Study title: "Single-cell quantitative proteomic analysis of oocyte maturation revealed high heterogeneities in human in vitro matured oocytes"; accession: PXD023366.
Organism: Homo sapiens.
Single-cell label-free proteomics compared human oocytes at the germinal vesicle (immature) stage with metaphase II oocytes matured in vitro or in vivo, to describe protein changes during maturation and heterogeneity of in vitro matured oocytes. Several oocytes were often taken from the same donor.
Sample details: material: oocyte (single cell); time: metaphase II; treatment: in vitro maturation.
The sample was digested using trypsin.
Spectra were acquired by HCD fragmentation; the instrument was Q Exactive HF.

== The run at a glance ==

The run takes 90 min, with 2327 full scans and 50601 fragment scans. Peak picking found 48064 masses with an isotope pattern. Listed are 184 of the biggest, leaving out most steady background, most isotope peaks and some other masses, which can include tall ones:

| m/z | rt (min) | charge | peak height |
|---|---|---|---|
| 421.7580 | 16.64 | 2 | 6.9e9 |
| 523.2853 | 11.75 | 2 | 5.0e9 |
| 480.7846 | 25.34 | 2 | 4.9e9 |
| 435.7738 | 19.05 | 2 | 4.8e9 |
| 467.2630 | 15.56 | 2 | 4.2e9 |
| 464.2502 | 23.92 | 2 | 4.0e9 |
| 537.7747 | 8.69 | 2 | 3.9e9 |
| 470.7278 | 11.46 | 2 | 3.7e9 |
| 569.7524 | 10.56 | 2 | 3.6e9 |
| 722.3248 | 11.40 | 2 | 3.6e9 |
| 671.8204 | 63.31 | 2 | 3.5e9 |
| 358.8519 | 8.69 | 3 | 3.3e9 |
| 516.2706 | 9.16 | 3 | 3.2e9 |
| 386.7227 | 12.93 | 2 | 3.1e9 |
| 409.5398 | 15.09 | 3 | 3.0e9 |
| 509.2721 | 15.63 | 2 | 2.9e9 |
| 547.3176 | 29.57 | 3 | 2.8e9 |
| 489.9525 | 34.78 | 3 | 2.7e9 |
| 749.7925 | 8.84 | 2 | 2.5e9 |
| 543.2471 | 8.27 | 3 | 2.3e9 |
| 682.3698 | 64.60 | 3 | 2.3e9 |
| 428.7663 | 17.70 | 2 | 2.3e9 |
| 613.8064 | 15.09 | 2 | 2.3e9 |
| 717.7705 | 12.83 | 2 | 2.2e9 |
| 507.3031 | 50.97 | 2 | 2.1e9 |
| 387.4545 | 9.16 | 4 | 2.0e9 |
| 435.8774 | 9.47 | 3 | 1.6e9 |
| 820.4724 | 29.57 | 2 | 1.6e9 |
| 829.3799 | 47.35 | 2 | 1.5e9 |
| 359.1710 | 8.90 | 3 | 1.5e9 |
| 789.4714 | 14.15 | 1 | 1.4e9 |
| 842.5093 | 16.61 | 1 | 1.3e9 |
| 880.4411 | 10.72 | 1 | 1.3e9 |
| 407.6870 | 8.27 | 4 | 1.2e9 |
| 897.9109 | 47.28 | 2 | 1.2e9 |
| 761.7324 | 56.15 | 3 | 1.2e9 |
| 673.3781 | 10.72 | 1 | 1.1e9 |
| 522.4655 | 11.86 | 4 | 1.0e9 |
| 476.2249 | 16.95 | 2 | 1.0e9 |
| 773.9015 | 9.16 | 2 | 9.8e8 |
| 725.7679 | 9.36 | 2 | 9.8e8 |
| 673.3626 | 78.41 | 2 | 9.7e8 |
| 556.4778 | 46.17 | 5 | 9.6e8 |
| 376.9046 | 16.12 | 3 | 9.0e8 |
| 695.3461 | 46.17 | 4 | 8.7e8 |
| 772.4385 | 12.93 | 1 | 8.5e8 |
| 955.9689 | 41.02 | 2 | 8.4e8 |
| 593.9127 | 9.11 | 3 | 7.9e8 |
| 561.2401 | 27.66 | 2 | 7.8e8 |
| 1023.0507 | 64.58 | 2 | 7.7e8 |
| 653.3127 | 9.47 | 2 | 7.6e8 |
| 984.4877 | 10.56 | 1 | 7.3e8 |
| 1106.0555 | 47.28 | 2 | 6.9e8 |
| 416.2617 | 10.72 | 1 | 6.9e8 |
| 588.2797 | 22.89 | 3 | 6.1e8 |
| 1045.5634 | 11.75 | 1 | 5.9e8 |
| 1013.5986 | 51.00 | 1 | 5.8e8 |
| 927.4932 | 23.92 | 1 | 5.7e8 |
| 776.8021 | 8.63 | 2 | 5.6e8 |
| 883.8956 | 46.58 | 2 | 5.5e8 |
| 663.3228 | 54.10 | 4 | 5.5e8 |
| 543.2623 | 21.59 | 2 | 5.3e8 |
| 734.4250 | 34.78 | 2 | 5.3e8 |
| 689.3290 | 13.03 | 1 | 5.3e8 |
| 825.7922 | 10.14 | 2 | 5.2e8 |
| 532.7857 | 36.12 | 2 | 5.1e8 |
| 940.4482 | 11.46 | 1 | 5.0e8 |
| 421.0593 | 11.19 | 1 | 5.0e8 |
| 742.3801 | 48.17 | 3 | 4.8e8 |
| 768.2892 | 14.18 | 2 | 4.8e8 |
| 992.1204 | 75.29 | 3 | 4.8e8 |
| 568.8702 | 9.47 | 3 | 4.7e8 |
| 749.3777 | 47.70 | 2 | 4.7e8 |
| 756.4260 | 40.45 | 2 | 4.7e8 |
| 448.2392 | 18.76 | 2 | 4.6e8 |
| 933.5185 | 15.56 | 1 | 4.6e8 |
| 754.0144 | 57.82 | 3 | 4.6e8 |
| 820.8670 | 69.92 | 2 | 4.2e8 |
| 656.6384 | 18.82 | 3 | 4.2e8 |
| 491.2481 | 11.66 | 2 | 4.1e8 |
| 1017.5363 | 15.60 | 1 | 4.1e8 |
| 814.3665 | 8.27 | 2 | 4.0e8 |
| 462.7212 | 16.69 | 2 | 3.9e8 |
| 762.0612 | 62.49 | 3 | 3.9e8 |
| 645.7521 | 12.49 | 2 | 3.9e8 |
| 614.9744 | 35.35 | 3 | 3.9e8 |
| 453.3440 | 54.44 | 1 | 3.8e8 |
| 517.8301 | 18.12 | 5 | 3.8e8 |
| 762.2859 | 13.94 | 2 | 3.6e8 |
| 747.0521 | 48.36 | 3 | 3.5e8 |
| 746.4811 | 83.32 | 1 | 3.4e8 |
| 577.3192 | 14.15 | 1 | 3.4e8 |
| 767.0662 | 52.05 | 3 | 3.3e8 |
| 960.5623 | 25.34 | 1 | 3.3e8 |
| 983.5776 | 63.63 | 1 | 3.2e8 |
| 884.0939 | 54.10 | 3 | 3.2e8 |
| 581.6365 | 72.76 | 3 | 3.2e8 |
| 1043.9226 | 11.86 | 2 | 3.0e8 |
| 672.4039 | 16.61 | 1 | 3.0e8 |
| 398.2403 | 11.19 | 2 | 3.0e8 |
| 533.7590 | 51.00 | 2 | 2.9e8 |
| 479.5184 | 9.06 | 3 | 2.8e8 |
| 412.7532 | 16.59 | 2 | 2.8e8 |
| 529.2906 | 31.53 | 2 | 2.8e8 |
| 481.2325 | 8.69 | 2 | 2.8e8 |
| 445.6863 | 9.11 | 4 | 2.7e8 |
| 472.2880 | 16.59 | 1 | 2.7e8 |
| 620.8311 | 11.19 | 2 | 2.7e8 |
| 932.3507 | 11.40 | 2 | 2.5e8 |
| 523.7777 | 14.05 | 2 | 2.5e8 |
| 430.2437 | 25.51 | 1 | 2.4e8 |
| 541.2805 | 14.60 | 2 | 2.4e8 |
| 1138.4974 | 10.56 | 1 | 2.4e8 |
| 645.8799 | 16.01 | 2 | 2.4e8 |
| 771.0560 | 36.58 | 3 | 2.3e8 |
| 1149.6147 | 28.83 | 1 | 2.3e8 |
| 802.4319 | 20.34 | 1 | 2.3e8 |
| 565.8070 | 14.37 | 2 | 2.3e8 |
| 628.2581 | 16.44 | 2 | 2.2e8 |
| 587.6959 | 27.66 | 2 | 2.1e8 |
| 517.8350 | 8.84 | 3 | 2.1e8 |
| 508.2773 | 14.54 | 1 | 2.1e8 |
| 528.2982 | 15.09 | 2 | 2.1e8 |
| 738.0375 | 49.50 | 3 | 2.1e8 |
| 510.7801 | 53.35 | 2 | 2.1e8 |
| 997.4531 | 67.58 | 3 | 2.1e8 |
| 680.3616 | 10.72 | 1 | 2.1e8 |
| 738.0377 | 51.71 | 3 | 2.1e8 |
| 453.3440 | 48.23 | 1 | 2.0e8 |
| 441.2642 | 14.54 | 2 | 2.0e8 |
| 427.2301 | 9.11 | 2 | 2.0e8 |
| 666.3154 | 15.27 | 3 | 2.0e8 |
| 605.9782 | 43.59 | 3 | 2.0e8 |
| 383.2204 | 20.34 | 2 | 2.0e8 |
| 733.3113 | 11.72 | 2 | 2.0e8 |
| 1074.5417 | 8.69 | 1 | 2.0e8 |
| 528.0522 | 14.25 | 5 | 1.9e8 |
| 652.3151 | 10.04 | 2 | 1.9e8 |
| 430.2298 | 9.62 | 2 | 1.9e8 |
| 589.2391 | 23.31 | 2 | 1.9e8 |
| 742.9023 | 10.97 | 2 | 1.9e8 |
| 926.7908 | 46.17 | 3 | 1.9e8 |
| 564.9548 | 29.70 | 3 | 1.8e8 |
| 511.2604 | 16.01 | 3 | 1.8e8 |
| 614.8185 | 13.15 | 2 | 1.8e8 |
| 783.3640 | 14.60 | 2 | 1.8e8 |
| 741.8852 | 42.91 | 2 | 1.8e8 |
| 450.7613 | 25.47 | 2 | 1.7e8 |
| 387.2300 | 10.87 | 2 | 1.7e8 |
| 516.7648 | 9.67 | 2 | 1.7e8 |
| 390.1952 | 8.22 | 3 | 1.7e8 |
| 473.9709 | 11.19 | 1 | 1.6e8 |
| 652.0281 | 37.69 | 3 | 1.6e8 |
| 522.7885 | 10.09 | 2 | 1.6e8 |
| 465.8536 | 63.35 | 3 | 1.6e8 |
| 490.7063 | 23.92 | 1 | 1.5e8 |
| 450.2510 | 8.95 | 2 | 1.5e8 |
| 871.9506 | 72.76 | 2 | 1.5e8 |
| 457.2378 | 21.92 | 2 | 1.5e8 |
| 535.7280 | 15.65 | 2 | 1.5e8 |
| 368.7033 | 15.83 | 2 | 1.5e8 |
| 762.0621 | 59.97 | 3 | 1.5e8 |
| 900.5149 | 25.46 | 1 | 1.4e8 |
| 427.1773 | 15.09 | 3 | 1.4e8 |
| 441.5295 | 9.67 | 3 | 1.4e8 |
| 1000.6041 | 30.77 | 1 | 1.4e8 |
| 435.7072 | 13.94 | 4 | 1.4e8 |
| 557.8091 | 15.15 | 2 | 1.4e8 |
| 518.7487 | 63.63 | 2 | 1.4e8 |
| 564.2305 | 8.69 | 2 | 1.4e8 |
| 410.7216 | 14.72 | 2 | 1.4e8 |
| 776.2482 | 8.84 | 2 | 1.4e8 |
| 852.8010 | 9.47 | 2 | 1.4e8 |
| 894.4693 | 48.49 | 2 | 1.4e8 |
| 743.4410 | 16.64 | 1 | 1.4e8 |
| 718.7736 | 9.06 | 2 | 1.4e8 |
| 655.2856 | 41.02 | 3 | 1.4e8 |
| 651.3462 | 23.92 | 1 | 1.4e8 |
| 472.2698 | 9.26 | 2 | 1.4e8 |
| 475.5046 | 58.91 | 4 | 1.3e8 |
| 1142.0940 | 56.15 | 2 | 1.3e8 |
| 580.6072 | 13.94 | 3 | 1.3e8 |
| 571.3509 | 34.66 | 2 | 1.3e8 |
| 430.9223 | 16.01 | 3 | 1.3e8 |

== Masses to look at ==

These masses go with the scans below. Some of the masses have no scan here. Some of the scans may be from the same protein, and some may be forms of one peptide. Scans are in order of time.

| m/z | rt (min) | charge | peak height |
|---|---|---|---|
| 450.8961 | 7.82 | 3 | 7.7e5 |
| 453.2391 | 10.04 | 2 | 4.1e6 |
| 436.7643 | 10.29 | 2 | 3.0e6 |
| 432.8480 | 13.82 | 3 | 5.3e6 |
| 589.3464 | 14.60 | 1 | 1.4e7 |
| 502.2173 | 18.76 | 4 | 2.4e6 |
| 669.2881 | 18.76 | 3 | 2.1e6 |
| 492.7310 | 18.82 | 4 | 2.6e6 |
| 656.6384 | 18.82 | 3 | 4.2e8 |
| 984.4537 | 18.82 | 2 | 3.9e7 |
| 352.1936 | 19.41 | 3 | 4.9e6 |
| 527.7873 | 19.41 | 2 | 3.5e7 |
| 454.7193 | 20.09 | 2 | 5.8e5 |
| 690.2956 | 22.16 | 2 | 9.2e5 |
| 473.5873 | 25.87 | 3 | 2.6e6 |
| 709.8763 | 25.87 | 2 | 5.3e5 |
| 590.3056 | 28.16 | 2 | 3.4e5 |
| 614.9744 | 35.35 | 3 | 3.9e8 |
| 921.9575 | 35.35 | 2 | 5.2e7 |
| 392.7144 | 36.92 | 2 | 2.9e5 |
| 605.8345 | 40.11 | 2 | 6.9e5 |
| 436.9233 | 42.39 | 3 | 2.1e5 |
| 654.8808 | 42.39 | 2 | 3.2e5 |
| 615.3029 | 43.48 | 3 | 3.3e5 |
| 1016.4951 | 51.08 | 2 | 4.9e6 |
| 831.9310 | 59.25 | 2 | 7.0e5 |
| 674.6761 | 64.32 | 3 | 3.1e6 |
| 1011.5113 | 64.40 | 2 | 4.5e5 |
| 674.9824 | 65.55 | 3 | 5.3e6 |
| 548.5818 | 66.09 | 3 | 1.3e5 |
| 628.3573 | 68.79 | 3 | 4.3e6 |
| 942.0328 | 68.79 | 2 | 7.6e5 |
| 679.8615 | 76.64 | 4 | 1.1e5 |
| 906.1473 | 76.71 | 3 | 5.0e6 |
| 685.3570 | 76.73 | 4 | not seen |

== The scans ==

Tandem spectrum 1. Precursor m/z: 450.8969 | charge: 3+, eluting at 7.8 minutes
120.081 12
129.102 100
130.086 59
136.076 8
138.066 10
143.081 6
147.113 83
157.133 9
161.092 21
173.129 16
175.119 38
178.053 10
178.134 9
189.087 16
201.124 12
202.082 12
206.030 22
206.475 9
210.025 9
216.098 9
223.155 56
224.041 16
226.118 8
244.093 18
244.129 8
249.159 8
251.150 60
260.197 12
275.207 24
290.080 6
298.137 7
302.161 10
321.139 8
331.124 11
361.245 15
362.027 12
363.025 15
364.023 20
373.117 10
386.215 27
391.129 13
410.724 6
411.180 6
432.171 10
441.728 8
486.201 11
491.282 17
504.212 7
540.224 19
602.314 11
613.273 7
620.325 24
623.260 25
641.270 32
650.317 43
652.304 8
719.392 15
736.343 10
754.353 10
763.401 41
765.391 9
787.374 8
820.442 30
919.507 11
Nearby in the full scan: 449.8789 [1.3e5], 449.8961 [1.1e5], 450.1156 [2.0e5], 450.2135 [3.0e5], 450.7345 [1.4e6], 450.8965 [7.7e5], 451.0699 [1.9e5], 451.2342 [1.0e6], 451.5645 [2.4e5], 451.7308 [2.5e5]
Matched peaks:
* 147.113 = y1 +K
* 275.207 = y2 +K
* 491.282 = y4 +TD
* 620.325 = y5 +E
* 719.392 = y6 +V
* 820.442 = y7 +T
* 410.724 = y7++
* 919.507 = y8 +V
* 189.087 = b2 +TS
* 432.171 = b4 +NE
* 129.102 = y1-H2O
* 130.086 = y1-NH3
* 602.314 = y5-H2O
* 161.092 = a2
* 331.124 = SNE internal
Putative peptide: TSNEVTVETDKK
Conf.: confident
Source protein: Protein FAM114A2 (FAM114A2, Q9NRY5)
Likely interfering peptide: HLC(+57.02)ETLK (2+), giving b2 251.150, y2 260.197, y3 361.245, b3 411.180, b4 540.224, b5 641.270, y5 650.317, b6 754.353, y6 763.401

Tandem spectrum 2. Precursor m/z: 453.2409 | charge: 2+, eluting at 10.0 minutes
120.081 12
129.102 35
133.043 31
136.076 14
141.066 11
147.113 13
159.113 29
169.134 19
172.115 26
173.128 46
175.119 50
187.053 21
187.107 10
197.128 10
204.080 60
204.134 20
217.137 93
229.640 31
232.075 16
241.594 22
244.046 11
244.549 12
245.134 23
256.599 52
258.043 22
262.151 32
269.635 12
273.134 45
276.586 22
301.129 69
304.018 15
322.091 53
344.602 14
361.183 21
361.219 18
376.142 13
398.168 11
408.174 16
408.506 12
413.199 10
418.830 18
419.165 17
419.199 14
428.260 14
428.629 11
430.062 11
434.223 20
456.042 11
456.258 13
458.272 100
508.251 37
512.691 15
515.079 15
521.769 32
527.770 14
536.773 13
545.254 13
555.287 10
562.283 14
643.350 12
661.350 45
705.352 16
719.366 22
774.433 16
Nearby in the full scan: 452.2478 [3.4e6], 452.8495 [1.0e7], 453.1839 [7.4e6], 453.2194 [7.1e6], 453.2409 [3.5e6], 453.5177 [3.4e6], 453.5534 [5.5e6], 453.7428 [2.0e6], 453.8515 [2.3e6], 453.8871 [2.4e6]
Matched peaks:
* 147.113 = y1 +K
* 204.134 = y2 +G
* 434.223 = y4 +TE
* 562.283 = y5 +Q
* 661.350 = y6 +V
* 774.433 = y7 +L
* 245.134 = b2 +ML
* 129.102 = y1-H2O
* 187.107 = y2-NH3
* 545.254 = y5-NH3
* 273.134 = y5-NH3++
* 217.137 = a2
Putative peptide: MLVQTEGK
Conf.: confident
Source protein: Probable bifunctional dTTP/UTP pyrophosphatase/methyltransferase protein (ASMTL, O95671)

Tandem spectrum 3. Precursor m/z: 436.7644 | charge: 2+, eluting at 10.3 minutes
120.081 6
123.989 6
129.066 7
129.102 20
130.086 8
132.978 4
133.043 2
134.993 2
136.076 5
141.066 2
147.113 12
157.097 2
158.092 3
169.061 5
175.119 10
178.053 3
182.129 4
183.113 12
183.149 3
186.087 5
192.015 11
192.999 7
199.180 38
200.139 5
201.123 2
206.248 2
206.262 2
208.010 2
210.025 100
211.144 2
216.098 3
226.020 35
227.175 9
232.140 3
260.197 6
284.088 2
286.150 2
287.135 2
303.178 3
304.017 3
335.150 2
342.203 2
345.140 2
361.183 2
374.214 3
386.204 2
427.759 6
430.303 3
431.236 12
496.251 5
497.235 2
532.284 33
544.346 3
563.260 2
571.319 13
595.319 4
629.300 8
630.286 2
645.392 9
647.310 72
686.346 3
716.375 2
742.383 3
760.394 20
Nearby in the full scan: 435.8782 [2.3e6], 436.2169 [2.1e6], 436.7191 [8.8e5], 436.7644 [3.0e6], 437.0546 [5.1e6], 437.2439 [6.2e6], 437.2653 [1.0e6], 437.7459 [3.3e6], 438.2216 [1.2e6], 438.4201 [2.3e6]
Matched peaks:
* 147.113 = y1 +K
* 260.197 = y2 +L
* 430.303 = y4 +AV
* 544.346 = y5 +N
* 645.392 = y6 +T
* 129.102 = y1-H2O
* 130.086 = y1-NH3
* 496.251 = b5-H2O
* 497.235 = b5-NH3
* 595.319 = b6-H2O
* 200.139 = a2
* 427.759 = p-H2O++
Putative peptide: QVTNAVLK
Conf.: probable
Source protein: Cullin-1 (CUL1, Q13616)

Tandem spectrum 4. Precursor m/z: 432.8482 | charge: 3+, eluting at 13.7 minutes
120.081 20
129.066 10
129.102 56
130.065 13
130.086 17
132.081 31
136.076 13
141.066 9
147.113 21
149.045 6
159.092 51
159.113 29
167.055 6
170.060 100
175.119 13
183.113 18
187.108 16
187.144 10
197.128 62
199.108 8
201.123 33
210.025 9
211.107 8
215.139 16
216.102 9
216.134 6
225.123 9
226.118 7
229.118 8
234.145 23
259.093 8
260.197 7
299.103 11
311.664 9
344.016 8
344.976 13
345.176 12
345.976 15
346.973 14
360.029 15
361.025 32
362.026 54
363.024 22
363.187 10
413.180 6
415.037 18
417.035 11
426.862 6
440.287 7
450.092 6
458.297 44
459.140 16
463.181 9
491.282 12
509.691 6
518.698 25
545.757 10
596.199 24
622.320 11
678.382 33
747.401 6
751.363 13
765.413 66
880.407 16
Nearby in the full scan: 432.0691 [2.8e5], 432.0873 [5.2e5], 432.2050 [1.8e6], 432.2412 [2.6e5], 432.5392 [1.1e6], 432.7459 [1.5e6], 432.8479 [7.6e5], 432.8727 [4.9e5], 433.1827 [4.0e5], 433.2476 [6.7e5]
Matched peaks: nothing assigned
Putative peptide: none found

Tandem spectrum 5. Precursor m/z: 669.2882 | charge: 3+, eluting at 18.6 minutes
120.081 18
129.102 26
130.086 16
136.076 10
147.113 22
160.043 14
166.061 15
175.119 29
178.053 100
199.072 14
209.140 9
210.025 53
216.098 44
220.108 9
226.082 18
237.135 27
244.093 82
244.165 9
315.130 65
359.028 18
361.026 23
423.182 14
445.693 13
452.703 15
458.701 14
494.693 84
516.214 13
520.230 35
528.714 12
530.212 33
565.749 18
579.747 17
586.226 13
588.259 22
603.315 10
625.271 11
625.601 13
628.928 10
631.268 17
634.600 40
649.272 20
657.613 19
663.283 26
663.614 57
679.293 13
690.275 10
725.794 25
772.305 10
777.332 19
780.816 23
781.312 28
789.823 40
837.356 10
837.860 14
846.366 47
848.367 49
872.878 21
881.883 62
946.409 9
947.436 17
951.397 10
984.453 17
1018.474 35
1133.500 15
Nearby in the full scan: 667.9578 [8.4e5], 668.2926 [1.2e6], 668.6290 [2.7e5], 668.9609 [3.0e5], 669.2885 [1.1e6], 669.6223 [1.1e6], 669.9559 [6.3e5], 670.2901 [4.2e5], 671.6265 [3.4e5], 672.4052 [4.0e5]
Matched peaks:
* 175.119 = y1 +R
* 520.230 = y4 +GQC(+57.02)
* 649.272 = y5 +E
* 777.332 = y6 +Q
* 848.367 = y7 +A
* 947.436 = y8 +V
* 1018.474 = y9 +A
* 586.226 = y10++ +D(+37.95)
* 690.275 = y12++ +AH
* 725.794 = y13++ +A
* 789.823 = y14++ +Q
* 846.366 = y15++ +I
* 881.883 = y16++ +A
* 588.259 = y16+++
* 946.409 = y17++ +E
* 244.093 = b2 +NE
* 315.130 = b3 +A
* 494.693 = b9++
* 530.212 = b10++ +A
* 579.747 = b11++ +V
* 679.293 = b13++ +AQ
* 631.268 = y5-H2O
* 780.816 = y14-H2O++
* 781.312 = y14-NH3++
* 837.356 = y15-H2O++
* 872.878 = y16-H2O++
* 226.082 = b2-H2O
* 216.098 = a2
* 663.283 = p-H2O+++
* 663.614 = p-NH3+++
* 837.860 = y15-H2O++ iso1
Putative peptide: NEAIQAAHDAVAQEGQC(+57.02)R with a calcium ion in place of two protons (+37.947 Da) (unlocalised)
Conf.: probable
Source protein: Ubiquitin carboxyl-terminal hydrolase isozyme L1 (UCHL1, P09936)

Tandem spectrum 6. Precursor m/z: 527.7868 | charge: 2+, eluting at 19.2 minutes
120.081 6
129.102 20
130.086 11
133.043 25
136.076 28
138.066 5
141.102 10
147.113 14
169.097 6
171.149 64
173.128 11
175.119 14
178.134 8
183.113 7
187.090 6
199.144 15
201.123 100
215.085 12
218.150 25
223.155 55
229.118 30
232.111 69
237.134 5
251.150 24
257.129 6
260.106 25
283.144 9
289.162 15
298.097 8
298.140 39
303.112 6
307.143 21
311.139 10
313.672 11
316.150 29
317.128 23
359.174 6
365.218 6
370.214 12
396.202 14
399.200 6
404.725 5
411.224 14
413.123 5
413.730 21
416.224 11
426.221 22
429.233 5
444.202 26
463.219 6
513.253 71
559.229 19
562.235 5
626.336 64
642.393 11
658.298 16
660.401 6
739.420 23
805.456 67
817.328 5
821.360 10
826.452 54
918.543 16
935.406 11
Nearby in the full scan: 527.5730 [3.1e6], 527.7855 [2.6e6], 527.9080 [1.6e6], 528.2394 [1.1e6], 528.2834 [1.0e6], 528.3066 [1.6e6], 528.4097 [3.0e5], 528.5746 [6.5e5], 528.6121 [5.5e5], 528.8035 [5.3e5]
Matched peaks:
* 175.119 = y1 +R
* 289.162 = y3 +GG
* 426.221 = y4 +H
* 513.253 = y5 +S
* 257.129 = y5++
* 626.336 = y6 +L
* 313.672 = y6++
* 739.420 = y7 +L
* 370.214 = y7++
* 826.452 = y8 +S
* 413.730 = y8++
* 229.118 = b2 +DL
* 316.150 = b3 +S
* 429.233 = b4 +L
* 404.725 = y8-H2O++
* 298.140 = b3-H2O
* 411.224 = b4-H2O
* 201.123 = a2
Putative peptide: DLSLLSHGGR
Conf.: confident
Source protein: Quinone oxidoreductase (CRYZ, Q08257)
Likely interfering peptide: VVC(+57.02)VGMNYVDHC(+57.02)K (3+), giving y1 147.113, b2 199.144, y2 307.143, b3 359.174, y3 444.202, y4 559.229, y5 658.298, y6 821.360, y7 935.406

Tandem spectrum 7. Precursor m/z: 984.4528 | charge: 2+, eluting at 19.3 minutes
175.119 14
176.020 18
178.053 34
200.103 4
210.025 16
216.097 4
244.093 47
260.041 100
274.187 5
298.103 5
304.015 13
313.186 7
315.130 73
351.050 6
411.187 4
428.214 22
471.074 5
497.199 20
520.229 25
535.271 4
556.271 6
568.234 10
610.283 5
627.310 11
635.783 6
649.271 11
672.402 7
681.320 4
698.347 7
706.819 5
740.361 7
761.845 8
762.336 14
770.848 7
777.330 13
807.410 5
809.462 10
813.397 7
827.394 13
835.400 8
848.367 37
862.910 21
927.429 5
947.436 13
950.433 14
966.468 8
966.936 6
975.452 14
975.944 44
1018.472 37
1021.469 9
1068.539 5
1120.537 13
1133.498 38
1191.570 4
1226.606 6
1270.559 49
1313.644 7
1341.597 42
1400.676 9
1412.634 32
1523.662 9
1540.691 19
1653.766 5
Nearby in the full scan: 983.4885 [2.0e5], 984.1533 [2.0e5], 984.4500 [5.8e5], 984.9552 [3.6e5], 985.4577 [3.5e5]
Compared with scan 5, this peptide measures about 37.95 Da lighter. The peaks in common include that scan's b3, y1, y4, y5, y6, y7, y8 and y9. Shifted by that mass, divided by the ion's charge: that scan's y13++ to 706.819, y14++ to 770.848, y15++ to 827.394, y16++ to 862.910, y17++ to 927.429.
Matched peaks:
* 175.119 = y1 +R
* 520.229 = y4 +GQC(+57.02)
* 649.271 = y5 +E
* 777.330 = y6 +Q
* 848.367 = y7 +A
* 947.436 = y8 +V
* 1018.472 = y9 +A
* 1133.498 = y10 +D
* 1270.559 = y11 +H
* 635.783 = y11++
* 1341.597 = y12 +A
* 1412.634 = y13 +A
* 706.819 = y13++
* 1540.691 = y14 +Q
* 770.848 = y14++
* 1653.766 = y15 +I
* 827.394 = y15++
* 862.910 = y16++ +A
* 927.429 = y17++ +E
* 244.093 = b2 +NE
* 315.130 = b3 +A
* 428.214 = b4 +I
* 556.271 = b5 +Q
* 627.310 = b6 +A
* 698.347 = b7 +A
* 835.400 = b8 +H
* 950.433 = b9 +D
* 1021.469 = b10 +A
* 1120.537 = b11 +V
* 1191.570 = b12 +A
* 1523.662 = y14-NH3
* 761.845 = y14-H2O++
* 762.336 = y14-NH3++
* 298.103 = b3-NH3
* 411.187 = b4-NH3
* 610.283 = b6-NH3
* 681.320 = b7-NH3
* 216.097 = a2
* 807.410 = a8
* 975.452 = p-H2O++
* 975.944 = p-NH3++
* 200.103 = QA internal
* 313.186 = AIQ internal
Putative peptide: NEAIQAAHDAVAQEGQC(+57.02)R
Conf.: confident
Source protein: Ubiquitin carboxyl-terminal hydrolase isozyme L1 (UCHL1, P09936)

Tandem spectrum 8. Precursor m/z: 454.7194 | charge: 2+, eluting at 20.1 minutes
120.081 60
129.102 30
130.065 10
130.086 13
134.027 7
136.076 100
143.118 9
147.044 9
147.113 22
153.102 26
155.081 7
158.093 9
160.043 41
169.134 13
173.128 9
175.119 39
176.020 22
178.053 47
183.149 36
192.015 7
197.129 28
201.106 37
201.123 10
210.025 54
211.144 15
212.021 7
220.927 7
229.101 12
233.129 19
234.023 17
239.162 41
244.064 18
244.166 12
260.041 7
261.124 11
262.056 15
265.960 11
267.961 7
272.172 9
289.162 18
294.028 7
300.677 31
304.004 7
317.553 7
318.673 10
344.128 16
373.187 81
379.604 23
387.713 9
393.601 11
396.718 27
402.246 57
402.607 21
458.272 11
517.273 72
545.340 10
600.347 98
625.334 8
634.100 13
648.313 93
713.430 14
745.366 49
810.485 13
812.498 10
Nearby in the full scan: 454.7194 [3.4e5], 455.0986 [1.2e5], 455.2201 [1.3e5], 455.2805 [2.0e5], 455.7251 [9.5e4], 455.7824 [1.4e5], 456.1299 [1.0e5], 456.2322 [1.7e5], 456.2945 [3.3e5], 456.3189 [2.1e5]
Matched peaks:
* 175.119 = y1 +R
* 289.162 = y3 +GG
* 402.246 = y4 +L
* 517.273 = y5 +D
* 648.313 = y6 +M
* 745.366 = y7 +P
* 373.187 = y7++
* 261.124 = b2 +YP
* 158.093 = y1-NH3
* 233.129 = a2
* 344.128 = PMD internal
* 136.076 = Imm-Y
Putative peptide: YPMDLGGR
Conf.: confident
Source protein: Derlin-1 (DERL1, Q9BUN8)

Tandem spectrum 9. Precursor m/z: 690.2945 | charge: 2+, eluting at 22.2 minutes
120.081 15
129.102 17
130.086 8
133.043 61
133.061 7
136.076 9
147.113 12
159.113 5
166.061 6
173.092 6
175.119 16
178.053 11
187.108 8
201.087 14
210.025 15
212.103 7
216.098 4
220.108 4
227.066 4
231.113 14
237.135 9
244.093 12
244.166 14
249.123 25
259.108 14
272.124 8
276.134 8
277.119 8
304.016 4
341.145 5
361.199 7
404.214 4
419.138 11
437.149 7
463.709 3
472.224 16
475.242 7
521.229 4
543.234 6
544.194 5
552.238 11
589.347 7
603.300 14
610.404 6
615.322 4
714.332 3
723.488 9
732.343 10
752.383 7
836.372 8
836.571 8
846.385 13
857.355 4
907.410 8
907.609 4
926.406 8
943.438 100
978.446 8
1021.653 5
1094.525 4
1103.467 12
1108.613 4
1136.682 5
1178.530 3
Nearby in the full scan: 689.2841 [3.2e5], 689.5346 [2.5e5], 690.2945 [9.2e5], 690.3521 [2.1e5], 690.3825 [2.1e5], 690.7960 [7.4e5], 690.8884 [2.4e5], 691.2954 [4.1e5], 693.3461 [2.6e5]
Matched peaks:
* 175.119 = y1 +R
* 361.199 = y2 +W
* 475.242 = y3 +N
* 603.300 = y4 +Q
* 732.343 = y5 +E
* 846.385 = y6 +N
* 943.438 = y7 +P
* 472.224 = y7++
* 1103.467 = y8 +C(+57.02)
* 552.238 = y8++
* 277.119 = b2 +EF
* 437.149 = b3 +C(+57.02)
* 714.332 = y5-H2O
* 926.406 = y7-NH3
* 463.709 = y7-NH3++
* 543.234 = y8-H2O++
* 259.108 = b2-H2O
* 419.138 = b3-H2O
* 249.123 = a2
* 212.103 = PN internal
* 216.098 = NE-CO internal
* 244.093 = NE internal
* 341.145 = PNE internal
* 120.081 = Imm-F
* 133.043 = Imm-C(cam)
Putative peptide: EFC(+57.02)PNEQNWR
Conf.: confident
Source protein: DnaJ homolog subfamily A member 4 (DNAJA4, Q8WW22)

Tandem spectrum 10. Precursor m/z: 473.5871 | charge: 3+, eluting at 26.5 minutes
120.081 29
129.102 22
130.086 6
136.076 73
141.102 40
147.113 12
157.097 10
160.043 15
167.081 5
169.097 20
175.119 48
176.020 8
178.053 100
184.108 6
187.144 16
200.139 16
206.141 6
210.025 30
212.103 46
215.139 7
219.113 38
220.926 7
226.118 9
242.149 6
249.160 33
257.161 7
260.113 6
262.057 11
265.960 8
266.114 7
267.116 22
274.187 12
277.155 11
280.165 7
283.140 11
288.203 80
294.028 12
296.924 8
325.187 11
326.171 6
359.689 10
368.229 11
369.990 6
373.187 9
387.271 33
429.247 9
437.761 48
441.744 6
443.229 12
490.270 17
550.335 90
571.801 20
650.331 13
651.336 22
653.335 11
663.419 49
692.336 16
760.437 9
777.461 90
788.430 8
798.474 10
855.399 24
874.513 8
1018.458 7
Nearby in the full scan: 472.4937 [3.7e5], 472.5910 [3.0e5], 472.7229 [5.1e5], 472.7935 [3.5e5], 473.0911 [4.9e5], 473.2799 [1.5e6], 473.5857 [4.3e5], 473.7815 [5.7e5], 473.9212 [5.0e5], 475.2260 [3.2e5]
Matched peaks:
* 175.119 = y1 +R
* 288.203 = y2 +L
* 441.744 = y7++
* 490.270 = y8++ +P
* 571.801 = y9++ +Y
* 653.335 = y10++ +Y
* 277.155 = b2 +LY
* 249.160 = a2
* 692.336 = PPRPED internal
* 136.076 = Imm-Y
Putative peptide: LYYPPRPEDLR
Conf.: confident
Source protein: Probable bifunctional dTTP/UTP pyrophosphatase/methyltransferase protein (ASMTL, O95671)

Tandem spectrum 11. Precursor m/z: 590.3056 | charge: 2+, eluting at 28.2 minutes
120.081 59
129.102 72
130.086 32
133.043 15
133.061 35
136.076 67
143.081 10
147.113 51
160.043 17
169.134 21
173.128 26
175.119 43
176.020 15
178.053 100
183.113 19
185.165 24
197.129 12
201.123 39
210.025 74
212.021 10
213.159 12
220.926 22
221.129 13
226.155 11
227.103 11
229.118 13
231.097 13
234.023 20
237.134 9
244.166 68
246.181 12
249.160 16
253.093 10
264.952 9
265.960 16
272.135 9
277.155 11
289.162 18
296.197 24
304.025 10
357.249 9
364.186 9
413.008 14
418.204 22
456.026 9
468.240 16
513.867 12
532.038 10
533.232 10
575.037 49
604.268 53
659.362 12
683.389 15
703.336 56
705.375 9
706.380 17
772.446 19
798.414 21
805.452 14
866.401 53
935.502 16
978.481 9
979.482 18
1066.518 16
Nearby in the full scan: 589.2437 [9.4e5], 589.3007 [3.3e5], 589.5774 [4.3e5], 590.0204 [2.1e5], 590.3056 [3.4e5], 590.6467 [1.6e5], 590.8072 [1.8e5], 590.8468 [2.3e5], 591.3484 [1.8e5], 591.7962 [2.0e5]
Matched peaks:
* 175.119 = y1 +R
* 289.162 = y2 +N
* 418.204 = y3 +E
* 533.232 = y4 +D
* 604.268 = y5 +A
* 703.336 = y6 +V
* 866.401 = y7 +Y
* 979.482 = y8 +L
* 1066.518 = y9 +S
* 201.123 = b2 +LS
* 272.135 = y2-NH3
* 183.113 = b2-H2O
* 296.197 = b3-H2O
* 173.128 = a2
* 364.186 = SLY internal
* 136.076 = Imm-Y
Putative peptide: LSLYVADENR
Conf.: confident
Source protein: E3 ubiquitin-protein ligase NEDD4-like (NEDD4L, Q96PU5)

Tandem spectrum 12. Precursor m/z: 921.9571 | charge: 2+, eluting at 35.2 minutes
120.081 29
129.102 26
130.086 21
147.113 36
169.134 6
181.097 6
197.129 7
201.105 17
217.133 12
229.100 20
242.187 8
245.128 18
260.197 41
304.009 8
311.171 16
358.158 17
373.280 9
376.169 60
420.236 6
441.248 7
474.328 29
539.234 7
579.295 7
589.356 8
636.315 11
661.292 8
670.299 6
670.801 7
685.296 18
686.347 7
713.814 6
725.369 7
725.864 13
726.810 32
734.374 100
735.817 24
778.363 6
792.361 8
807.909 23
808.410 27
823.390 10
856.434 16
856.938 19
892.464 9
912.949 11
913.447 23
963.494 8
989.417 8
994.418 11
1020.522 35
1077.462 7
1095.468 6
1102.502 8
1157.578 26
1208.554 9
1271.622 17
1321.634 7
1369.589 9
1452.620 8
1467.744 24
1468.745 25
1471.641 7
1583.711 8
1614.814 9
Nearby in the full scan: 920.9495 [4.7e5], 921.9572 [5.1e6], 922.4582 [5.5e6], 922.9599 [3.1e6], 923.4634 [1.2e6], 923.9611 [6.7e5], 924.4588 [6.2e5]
Matched peaks:
* 147.113 = y1 +K
* 260.197 = y2 +L
* 373.280 = y3 +L
* 474.328 = y4 +T
* 589.356 = y5 +D
* 892.464 = y8 +SSE
* 963.494 = y9 +A
* 1020.522 = y10 +G
* 1157.578 = y11 +H
* 579.295 = y11++
* 1271.622 = y12 +N
* 636.315 = y12++
* 1467.744 = y14 +PV
* 734.374 = y14++
* 1614.814 = y15 +F
* 807.909 = y15++
* 856.434 = y16++ +P
* 229.100 = b2 +MP
* 376.169 = b3 +F
* 823.390 = b7
* 1369.589 = b13
* 685.296 = b13++
* 735.817 = b14++ +T
* 1583.711 = b15 +L
* 792.361 = b15++
* 129.102 = y1-H2O
* 130.086 = y1-NH3
* 242.187 = y2-H2O
* 725.369 = y14-H2O++
* 725.864 = y14-NH3++
* 358.158 = b3-H2O
* 1452.620 = b14-H2O
* 726.810 = b14-H2O++
* 201.105 = a2
* 912.949 = p-H2O++
* 913.447 = p-NH3++
* 169.134 = PV-CO internal
* 197.129 = PV internal
* 217.133 = PF-CO internal
* 245.128 = PF internal
* 311.171 = PVN internal
* 441.248 = PFPV internal
* 120.081 = Imm-F
* 808.410 = y15++ iso1
* 856.938 = y16++ iso1
* 1468.745 = y14 iso1
Putative peptide: MPFPVNHGASSEDTLLK
Conf.: confident
Source protein: Ubiquitin carboxyl-terminal hydrolase isozyme L1 (UCHL1, P09936)

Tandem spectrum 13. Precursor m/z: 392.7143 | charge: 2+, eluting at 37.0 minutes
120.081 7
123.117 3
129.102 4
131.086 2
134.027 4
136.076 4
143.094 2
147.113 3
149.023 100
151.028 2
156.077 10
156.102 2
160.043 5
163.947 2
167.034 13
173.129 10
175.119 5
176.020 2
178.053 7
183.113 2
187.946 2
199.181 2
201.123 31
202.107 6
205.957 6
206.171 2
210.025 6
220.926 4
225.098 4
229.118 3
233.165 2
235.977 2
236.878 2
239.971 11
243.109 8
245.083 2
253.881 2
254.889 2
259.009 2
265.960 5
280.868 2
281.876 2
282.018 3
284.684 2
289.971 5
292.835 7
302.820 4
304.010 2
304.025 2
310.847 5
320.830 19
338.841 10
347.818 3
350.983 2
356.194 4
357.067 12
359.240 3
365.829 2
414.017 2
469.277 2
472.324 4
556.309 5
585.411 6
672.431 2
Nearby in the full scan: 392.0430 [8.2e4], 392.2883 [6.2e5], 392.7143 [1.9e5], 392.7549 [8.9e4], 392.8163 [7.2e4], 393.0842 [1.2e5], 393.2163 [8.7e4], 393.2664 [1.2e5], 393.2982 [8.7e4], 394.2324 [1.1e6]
Against scan 6, the neutral mass is about 270.14 Da lighter. The peaks in common include scan 6's b2. Shifted by that mass: that scan's y4 to 156.077 (y1 here), y5 to 243.109 (y2 here), y6 to 356.194 (y3 here), y7 to 469.277 (y4 here), y8 to 556.309 (y5 here).
Matched peaks:
* 156.077 = y1 +H
* 243.109 = y2 +S
* 356.194 = y3 +L
* 469.277 = y4 +L
* 556.309 = y5 +S
* 229.118 = b2 +DL
* 225.098 = y2-H2O
* 201.123 = a2
Putative peptide: DLSLLSH
Conf.: likely
Source protein: Quinone oxidoreductase (CRYZ, Q08257), if the peptide is right

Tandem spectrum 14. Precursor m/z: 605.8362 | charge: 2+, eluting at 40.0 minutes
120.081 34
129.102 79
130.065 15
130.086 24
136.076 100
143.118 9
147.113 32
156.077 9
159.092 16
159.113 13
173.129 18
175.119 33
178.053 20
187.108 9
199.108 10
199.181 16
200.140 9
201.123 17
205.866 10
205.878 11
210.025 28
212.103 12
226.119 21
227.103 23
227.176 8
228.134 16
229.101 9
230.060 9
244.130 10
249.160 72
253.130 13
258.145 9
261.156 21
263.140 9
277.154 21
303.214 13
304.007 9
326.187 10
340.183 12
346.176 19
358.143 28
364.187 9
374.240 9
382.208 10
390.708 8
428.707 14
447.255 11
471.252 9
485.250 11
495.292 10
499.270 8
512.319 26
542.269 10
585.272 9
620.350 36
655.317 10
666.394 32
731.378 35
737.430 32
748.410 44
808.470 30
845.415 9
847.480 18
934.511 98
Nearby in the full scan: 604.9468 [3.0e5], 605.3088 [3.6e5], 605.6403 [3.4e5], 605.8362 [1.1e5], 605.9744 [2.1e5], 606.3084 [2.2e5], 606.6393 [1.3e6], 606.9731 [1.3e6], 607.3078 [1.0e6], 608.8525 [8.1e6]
Matched peaks:
* 175.119 = y1 +R
* 620.350 = y5
* 748.410 = y6 +Q
* 847.480 = y7 +V
* 934.511 = y8 +S
* 277.154 = b2 +YL
* 364.187 = b3 +S
* 731.378 = y6-NH3
* 346.176 = b3-H2O
* 249.160 = a2
* 120.081 = Imm-F
* 136.076 = Imm-Y
Putative peptide: YLSVQGQLFR
Conf.: confident
Source protein: Mitochondrial carrier homolog 1 (MTCH1, Q9NZJ7)

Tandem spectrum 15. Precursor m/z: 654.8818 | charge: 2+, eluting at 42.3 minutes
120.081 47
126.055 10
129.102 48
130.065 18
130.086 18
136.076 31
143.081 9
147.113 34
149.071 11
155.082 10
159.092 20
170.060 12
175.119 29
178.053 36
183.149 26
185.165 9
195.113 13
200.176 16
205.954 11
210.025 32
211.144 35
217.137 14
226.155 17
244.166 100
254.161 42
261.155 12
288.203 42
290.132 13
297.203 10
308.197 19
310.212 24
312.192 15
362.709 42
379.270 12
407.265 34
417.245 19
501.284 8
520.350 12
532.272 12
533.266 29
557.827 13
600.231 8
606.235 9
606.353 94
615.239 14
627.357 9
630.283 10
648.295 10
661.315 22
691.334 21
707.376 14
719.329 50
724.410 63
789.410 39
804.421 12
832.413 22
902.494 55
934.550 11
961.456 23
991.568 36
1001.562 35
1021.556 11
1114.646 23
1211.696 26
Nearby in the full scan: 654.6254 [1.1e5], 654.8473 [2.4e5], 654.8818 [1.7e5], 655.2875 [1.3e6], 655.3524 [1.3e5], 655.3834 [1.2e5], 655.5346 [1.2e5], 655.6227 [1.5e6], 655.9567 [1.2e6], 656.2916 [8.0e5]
Matched peaks:
* 175.119 = y1 +R
* 288.203 = y2 +L
* 417.245 = y3 +E
* 532.272 = y4 +D
* 661.315 = y5 +E
* 789.410 = y6 +K
* 902.494 = y7 +I
* 1001.562 = y8 +V
* 501.284 = y8++
* 1114.646 = y9 +L
* 557.827 = y9++
* 1211.696 = y10 +P
* 606.353 = y10++
* 195.113 = b2 +PP
* 308.197 = b3 +L
* 407.265 = b4 +V
* 520.350 = b5 +I
* 1021.556 = b9
* 379.270 = a4
* 310.212 = PLV internal
Putative peptide: PPLVIKEDELR
Conf.: confident
Source protein: Ornithine aminotransferase, mitochondrial (OAT, P04181)

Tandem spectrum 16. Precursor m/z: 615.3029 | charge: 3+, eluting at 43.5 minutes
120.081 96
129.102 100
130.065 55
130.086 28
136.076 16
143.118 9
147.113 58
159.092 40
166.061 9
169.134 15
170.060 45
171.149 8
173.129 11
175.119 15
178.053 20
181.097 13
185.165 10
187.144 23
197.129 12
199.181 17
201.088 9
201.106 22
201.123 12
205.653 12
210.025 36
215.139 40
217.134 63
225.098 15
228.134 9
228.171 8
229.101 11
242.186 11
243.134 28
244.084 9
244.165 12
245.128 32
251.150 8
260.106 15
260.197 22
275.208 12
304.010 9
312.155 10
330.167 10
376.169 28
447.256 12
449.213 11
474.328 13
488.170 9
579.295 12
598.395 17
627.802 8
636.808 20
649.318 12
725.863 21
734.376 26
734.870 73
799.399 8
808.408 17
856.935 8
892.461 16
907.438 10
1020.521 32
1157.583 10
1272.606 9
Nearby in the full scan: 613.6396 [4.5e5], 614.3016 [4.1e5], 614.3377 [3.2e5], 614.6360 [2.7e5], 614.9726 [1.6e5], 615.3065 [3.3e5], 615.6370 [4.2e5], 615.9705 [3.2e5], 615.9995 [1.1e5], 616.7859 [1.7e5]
Compared with scan 12, the neutral mass is about 0.99 Da heavier. The peaks in common include scan 12's b3, y1, y2, y4, y8, y10, y11 and y11++. Shifted by that mass, divided by the ion's charge: that scan's y12 to 1272.606, y12++ to 636.808, y14++ to 734.870, y15++ to 808.408, y16++ to 856.935.
Matched peaks:
* 147.113 = y1 +K
* 260.197 = y2 +L
* 187.144 = y3++ +L
* 474.328 = y4 +T
* 892.461 = y8
* 1020.521 = y10 +GA
* 1157.583 = y11 +H
* 579.295 = y11++
* 1272.606 = y12 +N(+0.98)
* 636.808 = y12++
* 734.870 = y14++ +PV
* 808.408 = y15++ +F
* 856.935 = y16++ +P
* 229.101 = b2 +MP
* 376.169 = b3 +F
* 129.102 = y1-H2O
* 130.086 = y1-NH3
* 242.186 = y2-H2O
* 627.802 = y12-H2O++
* 725.863 = y14-H2O++
* 799.399 = y15-H2O++
* 201.106 = a2
* 312.155 = PVN(+0.98) internal
* 330.167 = DTL internal
* 449.213 = PVN(+0.98)H internal
* 120.081 = Imm-F
Putative peptide: MPFPVN(+0.98)HGASSEDTLLK
Conf.: confident
Source protein: Ubiquitin carboxyl-terminal hydrolase isozyme L1 (UCHL1, P09936)

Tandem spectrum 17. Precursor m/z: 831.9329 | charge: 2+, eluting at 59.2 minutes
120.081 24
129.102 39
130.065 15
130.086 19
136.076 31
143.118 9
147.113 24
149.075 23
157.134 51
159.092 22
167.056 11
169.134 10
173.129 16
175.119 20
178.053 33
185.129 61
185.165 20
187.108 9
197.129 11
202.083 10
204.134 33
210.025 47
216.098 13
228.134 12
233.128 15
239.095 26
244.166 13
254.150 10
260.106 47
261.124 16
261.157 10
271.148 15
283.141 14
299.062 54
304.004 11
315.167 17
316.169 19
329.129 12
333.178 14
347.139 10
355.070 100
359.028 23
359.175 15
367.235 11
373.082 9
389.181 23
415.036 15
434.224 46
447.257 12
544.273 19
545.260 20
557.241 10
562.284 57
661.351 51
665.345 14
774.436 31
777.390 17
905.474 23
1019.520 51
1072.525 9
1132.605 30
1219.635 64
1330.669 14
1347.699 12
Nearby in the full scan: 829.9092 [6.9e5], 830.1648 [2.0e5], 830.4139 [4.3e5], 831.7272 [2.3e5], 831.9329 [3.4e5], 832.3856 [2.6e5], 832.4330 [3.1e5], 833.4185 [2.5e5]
Against scan 2, this peptide measures about 757.38 Da heavier. The peaks in common include that scan's y1, y2, y4, y5, y6 and y7.
Matched peaks:
* 147.113 = y1 +K
* 204.134 = y2 +G
* 333.178 = y3 +E
* 434.224 = y4 +T
* 562.284 = y5 +Q
* 661.351 = y6 +V
* 774.436 = y7 +L
* 905.474 = y8 +M
* 1019.520 = y9 +N
* 1132.605 = y10 +L
* 1219.635 = y11 +S
* 1347.699 = y12 +Q
* 185.129 = b2 +AL
* 316.169 = b3 +M
* 129.102 = y1-H2O
* 130.086 = y1-NH3
* 187.108 = y2-NH3
* 315.167 = y3-H2O
* 544.273 = y5-H2O
* 545.260 = y5-NH3
* 665.345 = y12-H2O++
* 157.134 = a2
* 216.098 = QS internal
* 228.134 = LN internal
* 260.106 = MQ internal
* 329.129 = MQS-H2O internal
* 347.139 = MQS internal
* 359.175 = LNM internal
Putative peptide: ALMQSLNMLVQTEGK
Conf.: confident
Source protein: Probable bifunctional dTTP/UTP pyrophosphatase/methyltransferase protein (ASMTL, O95671)

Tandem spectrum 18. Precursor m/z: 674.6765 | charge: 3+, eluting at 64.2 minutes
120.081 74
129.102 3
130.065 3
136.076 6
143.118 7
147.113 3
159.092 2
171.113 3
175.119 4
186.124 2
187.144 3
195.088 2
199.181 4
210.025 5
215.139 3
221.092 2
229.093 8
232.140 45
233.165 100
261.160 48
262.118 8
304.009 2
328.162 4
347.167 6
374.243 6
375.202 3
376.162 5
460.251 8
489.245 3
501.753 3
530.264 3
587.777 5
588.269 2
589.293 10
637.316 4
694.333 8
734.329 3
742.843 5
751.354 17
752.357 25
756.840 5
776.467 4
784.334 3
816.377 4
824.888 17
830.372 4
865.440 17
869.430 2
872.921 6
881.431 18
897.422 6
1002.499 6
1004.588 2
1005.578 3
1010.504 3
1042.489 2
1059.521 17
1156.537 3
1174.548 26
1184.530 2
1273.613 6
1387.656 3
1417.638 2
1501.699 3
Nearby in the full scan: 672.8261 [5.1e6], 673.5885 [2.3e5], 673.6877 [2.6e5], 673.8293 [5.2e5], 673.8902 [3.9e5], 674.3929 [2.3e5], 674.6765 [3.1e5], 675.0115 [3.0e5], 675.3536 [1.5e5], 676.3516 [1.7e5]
Matched peaks:
* 175.119 = y1 +R
* 232.140 = y2 +G
* 347.167 = y3 +D
* 460.251 = y4 +L
* 589.293 = y5 +E
* 752.357 = y6 +Y
* 865.440 = y7 +L
* 1002.499 = y8 +H
* 501.753 = y8++
* 1059.521 = y9 +G
* 530.264 = y9++
* 1174.548 = y10 +D
* 587.777 = y10++
* 1273.613 = y11 +V
* 637.316 = y11++
* 1387.656 = y12 +N
* 694.333 = y12++
* 1501.699 = y13 +N
* 751.354 = y13++
* 824.888 = y14++ +F
* 881.431 = y15++ +L
* 261.160 = b2 +FI
* 374.243 = b3 +L
* 1042.489 = y9-NH3
* 1156.537 = y10-H2O
* 742.843 = y13-NH3++
* 816.377 = y14-NH3++
* 872.921 = y15-NH3++
* 233.165 = a2
* 195.088 = GH internal
* 229.093 = NN internal
* 262.118 = FN internal
* 328.162 = NNV internal
* 375.202 = LFN internal
* 376.162 = FNN internal
* 489.245 = LFNN internal
* 120.081 = Imm-F
* 136.076 = Imm-Y
Putative peptide: FILFNNVDGHLYELDGR
Conf.: confident
Source protein: Ubiquitin carboxyl-terminal hydrolase isozyme L1 (UCHL1, P09936)

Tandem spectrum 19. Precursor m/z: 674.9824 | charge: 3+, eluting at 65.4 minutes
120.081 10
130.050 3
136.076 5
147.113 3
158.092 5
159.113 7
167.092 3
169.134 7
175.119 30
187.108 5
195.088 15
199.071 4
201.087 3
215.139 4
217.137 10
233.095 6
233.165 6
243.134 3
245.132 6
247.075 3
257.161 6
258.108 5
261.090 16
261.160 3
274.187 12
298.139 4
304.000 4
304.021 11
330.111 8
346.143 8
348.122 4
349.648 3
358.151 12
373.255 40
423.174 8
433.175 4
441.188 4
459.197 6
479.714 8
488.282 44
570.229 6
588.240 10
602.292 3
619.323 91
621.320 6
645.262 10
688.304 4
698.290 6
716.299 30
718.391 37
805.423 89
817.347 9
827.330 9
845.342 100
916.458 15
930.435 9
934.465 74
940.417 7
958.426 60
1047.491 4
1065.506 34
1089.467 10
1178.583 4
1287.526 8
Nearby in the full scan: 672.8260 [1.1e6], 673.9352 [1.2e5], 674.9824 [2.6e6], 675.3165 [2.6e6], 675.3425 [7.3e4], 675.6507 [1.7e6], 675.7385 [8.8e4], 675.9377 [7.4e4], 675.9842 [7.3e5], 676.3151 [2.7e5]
Matched peaks:
* 175.119 = y1 +R
* 274.187 = y2 +V
* 373.255 = y3 +V
* 488.282 = y4 +D
* 619.323 = y5 +M
* 718.391 = y6 +V
* 805.423 = y7 +S
* 934.465 = y8 +E
* 1065.506 = y9 +M
* 1178.583 = y10 +L
* 195.088 = b2 +GH
* 358.151 = b3 +Y
* 459.197 = b4 +T
* 588.240 = b5 +E
* 645.262 = b6 +G
* 716.299 = b7 +A
* 845.342 = b8 +E
* 423.174 = b8++
* 958.426 = b9 +L
* 479.714 = b9++
* 1089.467 = b10 +M
* 158.092 = y1-NH3
* 257.161 = y2-NH3
* 602.292 = y5-NH3
* 916.458 = y8-H2O
* 1047.491 = y9-H2O
* 441.188 = b4-H2O
* 570.229 = b5-H2O
* 698.290 = b7-H2O
* 349.648 = b7-H2O++
* 827.330 = b8-H2O
* 940.417 = b9-H2O
* 1287.526 = b12-H2O
* 167.092 = a2
* 688.304 = a7
* 817.347 = a8
* 930.435 = a9
* 159.113 = SV-CO internal
* 187.108 = SV internal
* 201.087 = AE internal
* 215.139 = EL-CO internal
* 217.137 = LM-CO internal
* 233.095 = ME-CO internal
* 243.134 = EL internal
* 245.132 = LM internal
* 247.075 = MD internal
* 258.108 = EGA internal
* 261.090 = ME internal
* 330.111 = MES-H2O internal
* 346.143 = VMD internal
* 348.122 = MES internal
* 433.175 = SVMD internal
* 136.076 = Imm-Y
Putative peptide: GHYTEGAELMESVMDVVR
Conf.: confident
Source protein: Tubulin beta-8 chain (TUBB8, Q3ZCM7)

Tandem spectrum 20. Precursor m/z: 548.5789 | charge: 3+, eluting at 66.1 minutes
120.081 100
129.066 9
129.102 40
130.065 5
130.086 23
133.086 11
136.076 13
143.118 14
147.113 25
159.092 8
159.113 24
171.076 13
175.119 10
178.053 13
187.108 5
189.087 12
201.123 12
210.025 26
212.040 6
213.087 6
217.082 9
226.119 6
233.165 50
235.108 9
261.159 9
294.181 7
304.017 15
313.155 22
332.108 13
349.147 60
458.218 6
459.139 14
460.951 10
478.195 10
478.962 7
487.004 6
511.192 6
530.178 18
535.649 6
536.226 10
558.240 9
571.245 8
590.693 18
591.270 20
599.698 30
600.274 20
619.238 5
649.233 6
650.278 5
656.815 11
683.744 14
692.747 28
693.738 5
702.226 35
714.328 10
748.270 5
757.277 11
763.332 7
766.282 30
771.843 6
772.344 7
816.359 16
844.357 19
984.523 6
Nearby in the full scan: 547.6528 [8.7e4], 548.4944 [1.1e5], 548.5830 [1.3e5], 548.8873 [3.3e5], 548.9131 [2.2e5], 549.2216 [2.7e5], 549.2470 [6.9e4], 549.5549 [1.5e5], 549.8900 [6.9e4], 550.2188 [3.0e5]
Matched peaks:
* 147.113 = y1 +K
* 600.274 = y9++
* 656.815 = y10++ +I
* 714.328 = y11++ +D
* 771.843 = y12++ +D
* 217.082 = b2 +TD
* 332.108 = b3 +D
* 129.102 = y1-H2O
* 130.086 = y1-NH3
* 591.270 = y9-H2O++
* 763.332 = y12-NH3++
* 189.087 = a2
* 120.081 = Imm-F
* 159.092 = Imm-W
* 772.344 = y12++ iso1
Putative peptide: TDDIPVWDQEFLK and a calcium ion in place of two protons (+37.947 Da), position not fixed by the fragments
Conf.: possible
Source protein: S-phase kinase-associated protein 1 (SKP1, P63208), if the peptide is right

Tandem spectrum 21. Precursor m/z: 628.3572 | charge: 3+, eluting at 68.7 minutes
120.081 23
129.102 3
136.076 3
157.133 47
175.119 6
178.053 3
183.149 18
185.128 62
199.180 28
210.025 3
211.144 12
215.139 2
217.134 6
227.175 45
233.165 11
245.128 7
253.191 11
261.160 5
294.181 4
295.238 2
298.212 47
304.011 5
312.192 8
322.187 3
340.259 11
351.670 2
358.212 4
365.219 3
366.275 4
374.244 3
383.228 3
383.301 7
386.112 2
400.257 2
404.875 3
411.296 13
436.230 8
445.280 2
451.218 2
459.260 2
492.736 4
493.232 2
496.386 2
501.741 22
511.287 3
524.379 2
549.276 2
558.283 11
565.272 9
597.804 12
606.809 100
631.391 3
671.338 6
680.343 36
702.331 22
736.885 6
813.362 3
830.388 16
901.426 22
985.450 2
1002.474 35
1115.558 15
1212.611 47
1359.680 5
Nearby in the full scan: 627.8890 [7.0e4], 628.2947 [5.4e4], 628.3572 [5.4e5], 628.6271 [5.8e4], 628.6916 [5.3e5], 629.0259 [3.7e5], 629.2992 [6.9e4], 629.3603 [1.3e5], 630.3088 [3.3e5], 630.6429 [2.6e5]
Matched peaks:
* 175.119 = y1 +R
* 322.187 = y2 +F
* 436.230 = y3 +N
* 565.272 = y4 +E
* 702.331 = y5 +H
* 351.670 = y5++
* 830.388 = y6 +Q
* 901.426 = y7 +A
* 451.218 = y7++
* 1002.474 = y8 +T
* 501.741 = y8++
* 1115.558 = y9 +L
* 558.283 = y9++
* 1212.611 = y10 +P
* 606.809 = y10++
* 1359.680 = y11 +F
* 680.343 = y11++
* 736.885 = y12++ +L
* 185.128 = b2 +AL
* 298.212 = b3 +L
* 411.296 = b4 +L
* 524.379 = b5 +L
* 813.362 = y6-NH3
* 985.450 = y8-NH3
* 492.736 = y8-H2O++
* 493.232 = y8-NH3++
* 549.276 = y9-H2O++
* 597.804 = y10-H2O++
* 671.338 = y11-H2O++
* 157.133 = a2
* 383.301 = a4
* 496.386 = a5
* 183.149 = PL-CO internal
* 199.180 = LL-CO internal
* 211.144 = PL internal
* 215.139 = LT internal
* 217.134 = FP-CO internal
* 227.175 = LL internal
* 233.165 = LF-CO internal
* 245.128 = FP internal
* 261.160 = LF internal
* 294.181 = PLT-H2O internal
* 312.192 = PLT internal
* 340.259 = LLL internal
* 358.212 = LFP internal
* 374.244 = LLF internal
* 383.228 = PLTA internal
* 459.260 = FPLT internal
* 511.287 = PLTAQ internal
* 120.081 = Imm-F
Putative peptide: ALLLLFPLTAQHENFR
Conf.: confident
Source protein: Ubiquitin carboxyl-terminal hydrolase isozyme L1 (UCHL1, P09936)

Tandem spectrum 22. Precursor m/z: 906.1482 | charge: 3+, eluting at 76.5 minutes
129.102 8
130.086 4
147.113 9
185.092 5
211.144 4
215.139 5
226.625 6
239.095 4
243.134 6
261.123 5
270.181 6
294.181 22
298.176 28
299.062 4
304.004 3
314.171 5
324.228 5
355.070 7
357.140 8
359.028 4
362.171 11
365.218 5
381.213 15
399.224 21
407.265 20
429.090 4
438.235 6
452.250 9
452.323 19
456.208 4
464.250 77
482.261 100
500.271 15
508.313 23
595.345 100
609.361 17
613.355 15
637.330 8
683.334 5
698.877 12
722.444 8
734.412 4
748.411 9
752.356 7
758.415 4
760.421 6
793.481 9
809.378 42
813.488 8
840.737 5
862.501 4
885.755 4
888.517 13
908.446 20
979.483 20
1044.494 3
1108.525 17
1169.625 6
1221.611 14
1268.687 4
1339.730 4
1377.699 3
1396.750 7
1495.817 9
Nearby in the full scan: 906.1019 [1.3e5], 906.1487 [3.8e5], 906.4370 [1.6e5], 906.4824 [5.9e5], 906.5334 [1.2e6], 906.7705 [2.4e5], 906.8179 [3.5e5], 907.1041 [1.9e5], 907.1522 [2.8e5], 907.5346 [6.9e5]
Matched peaks:
* 147.113 = y1 +K
* 294.181 = y2 +F
* 365.218 = y3 +A
* 452.250 = y4 +S
* 637.330 = y6 +NA
* 752.356 = y7 +D
* 809.378 = y8 +G
* 908.446 = y9 +V
* 979.483 = y10 +A
* 1108.525 = y11 +E
* 1221.611 = y12 +I
* 1377.699 = y14 +GV
* 452.323 = b4
* 813.488 = b7 +PYT
* 1169.625 = b11
* 1268.687 = b12 +V
* 1339.730 = b13 +A
* 1396.750 = b14 +G
* 698.877 = b14++
* 1495.817 = b15 +V
* 748.411 = b15++
* 129.102 = y1-H2O
* 130.086 = y1-NH3
* 270.181 = GVI internal
* 314.171 = IEA internal
* 324.228 = PLL internal
* 357.140 = PGSD internal
* 362.171 = PYT internal
* 399.224 = GVIE internal
* 456.208 = PGSDV internal
Putative peptide: KPLLPYTPGSDVAGVIEAVGDNASAFK
Conf.: confident
Source protein: Quinone oxidoreductase (CRYZ, Q08257)

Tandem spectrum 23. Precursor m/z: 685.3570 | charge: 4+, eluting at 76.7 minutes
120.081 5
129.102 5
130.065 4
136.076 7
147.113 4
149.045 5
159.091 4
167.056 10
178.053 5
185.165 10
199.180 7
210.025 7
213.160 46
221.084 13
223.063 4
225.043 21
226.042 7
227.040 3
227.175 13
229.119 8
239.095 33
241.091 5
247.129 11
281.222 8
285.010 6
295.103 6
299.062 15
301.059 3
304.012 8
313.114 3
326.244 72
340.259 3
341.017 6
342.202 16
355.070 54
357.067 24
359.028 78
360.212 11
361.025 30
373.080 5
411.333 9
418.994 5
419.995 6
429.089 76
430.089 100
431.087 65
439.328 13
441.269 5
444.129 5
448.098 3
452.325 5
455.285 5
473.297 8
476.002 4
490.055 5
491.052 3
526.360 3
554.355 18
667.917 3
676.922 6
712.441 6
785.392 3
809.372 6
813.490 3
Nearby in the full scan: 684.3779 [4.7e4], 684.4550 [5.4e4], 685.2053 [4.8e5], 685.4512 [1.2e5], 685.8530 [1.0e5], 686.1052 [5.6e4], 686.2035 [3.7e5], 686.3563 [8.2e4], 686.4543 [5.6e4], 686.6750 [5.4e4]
Matched peaks: nothing assigned
Putative peptide: no peptide assigned

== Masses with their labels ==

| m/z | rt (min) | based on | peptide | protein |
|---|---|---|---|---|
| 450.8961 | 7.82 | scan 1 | TSNEVTVETDKK | FAM114A2 |
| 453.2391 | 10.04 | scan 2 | MLVQTEGK | ASMTL |
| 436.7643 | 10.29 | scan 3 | QVTNAVLK | CUL1 |
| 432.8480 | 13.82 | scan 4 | unassigned | - |
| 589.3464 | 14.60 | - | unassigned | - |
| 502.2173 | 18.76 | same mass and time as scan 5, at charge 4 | NEAIQAAHDAVAQEGQC(+57.02)R and a calcium ion in place of two protons (+37.947 Da), position not fixed by the fragments | UCHL1 |
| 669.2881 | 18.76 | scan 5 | NEAIQAAHDAVAQEGQC(+57.02)R with a calcium ion in place of two protons (+37.947 Da); the site is not settled | UCHL1 |
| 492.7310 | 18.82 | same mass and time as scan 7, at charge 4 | NEAIQAAHDAVAQEGQC(+57.02)R | UCHL1 |
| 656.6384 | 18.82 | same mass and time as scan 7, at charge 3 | NEAIQAAHDAVAQEGQC(+57.02)R | UCHL1 |
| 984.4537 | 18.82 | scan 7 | NEAIQAAHDAVAQEGQC(+57.02)R | UCHL1 |
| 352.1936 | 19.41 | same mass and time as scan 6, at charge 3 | DLSLLSHGGR | CRYZ |
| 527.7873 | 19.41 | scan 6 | DLSLLSHGGR | CRYZ |
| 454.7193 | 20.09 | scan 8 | YPMDLGGR | DERL1 |
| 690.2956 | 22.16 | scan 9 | EFC(+57.02)PNEQNWR | DNAJA4 |
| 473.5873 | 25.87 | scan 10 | LYYPPRPEDLR | ASMTL |
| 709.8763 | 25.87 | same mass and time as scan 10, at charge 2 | LYYPPRPEDLR | ASMTL |
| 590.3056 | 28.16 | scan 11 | LSLYVADENR | NEDD4L |
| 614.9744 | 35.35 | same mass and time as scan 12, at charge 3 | MPFPVNHGASSEDTLLK | UCHL1 |
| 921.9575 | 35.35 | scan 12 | MPFPVNHGASSEDTLLK | UCHL1 |
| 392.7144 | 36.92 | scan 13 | DLSLLSH (uncertain) | CRYZ, if the peptide is right |
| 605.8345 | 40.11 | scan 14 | YLSVQGQLFR | MTCH1 |
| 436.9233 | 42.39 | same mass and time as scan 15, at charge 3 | PPLVIKEDELR | OAT |
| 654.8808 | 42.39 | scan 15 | PPLVIKEDELR | OAT |
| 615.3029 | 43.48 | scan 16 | MPFPVN(+0.98)HGASSEDTLLK | UCHL1 |
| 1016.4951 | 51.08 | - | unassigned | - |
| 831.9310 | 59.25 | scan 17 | ALMQSLNMLVQTEGK | ASMTL |
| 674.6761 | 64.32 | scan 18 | FILFNNVDGHLYELDGR | UCHL1 |
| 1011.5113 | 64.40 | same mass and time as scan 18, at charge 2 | FILFNNVDGHLYELDGR | UCHL1 |
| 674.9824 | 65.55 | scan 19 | GHYTEGAELMESVMDVVR | TUBB8 |
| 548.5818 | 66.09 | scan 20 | TDDIPVWDQEFLK, carrying a calcium ion in place of two protons (+37.947 Da) at an undetermined site (only a guess) | SKP1, if the peptide is right |
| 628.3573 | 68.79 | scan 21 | ALLLLFPLTAQHENFR | UCHL1 |
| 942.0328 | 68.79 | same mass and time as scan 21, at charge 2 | ALLLLFPLTAQHENFR | UCHL1 |
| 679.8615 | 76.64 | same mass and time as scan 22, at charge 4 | KPLLPYTPGSDVAGVIEAVGDNASAFK | CRYZ |
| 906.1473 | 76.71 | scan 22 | KPLLPYTPGSDVAGVIEAVGDNASAFK | CRYZ |
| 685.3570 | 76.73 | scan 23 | unassigned | - |

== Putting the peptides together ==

- Scans 2, 10 and 17: 3 peptides of Probable bifunctional dTTP/UTP pyrophosphatase/methyltransferase protein (ASMTL, O95671). These scans cover residues 211-221 and 569-583 of its 621 residues.
- Scans 5, 7, 12, 16, 18 and 21: 4 peptides of Ubiquitin carboxyl-terminal hydrolase isozyme L1 (UCHL1, P09936). These scans cover residues 48-63, 136-153 and 162-195 of its 223 residues.
- Scans 6 and 22: 2 peptides of Quinone oxidoreductase (CRYZ, Q08257). These scans cover residues 62-88 and 233-242 of its 329 residues. Scan 13 may belong here too.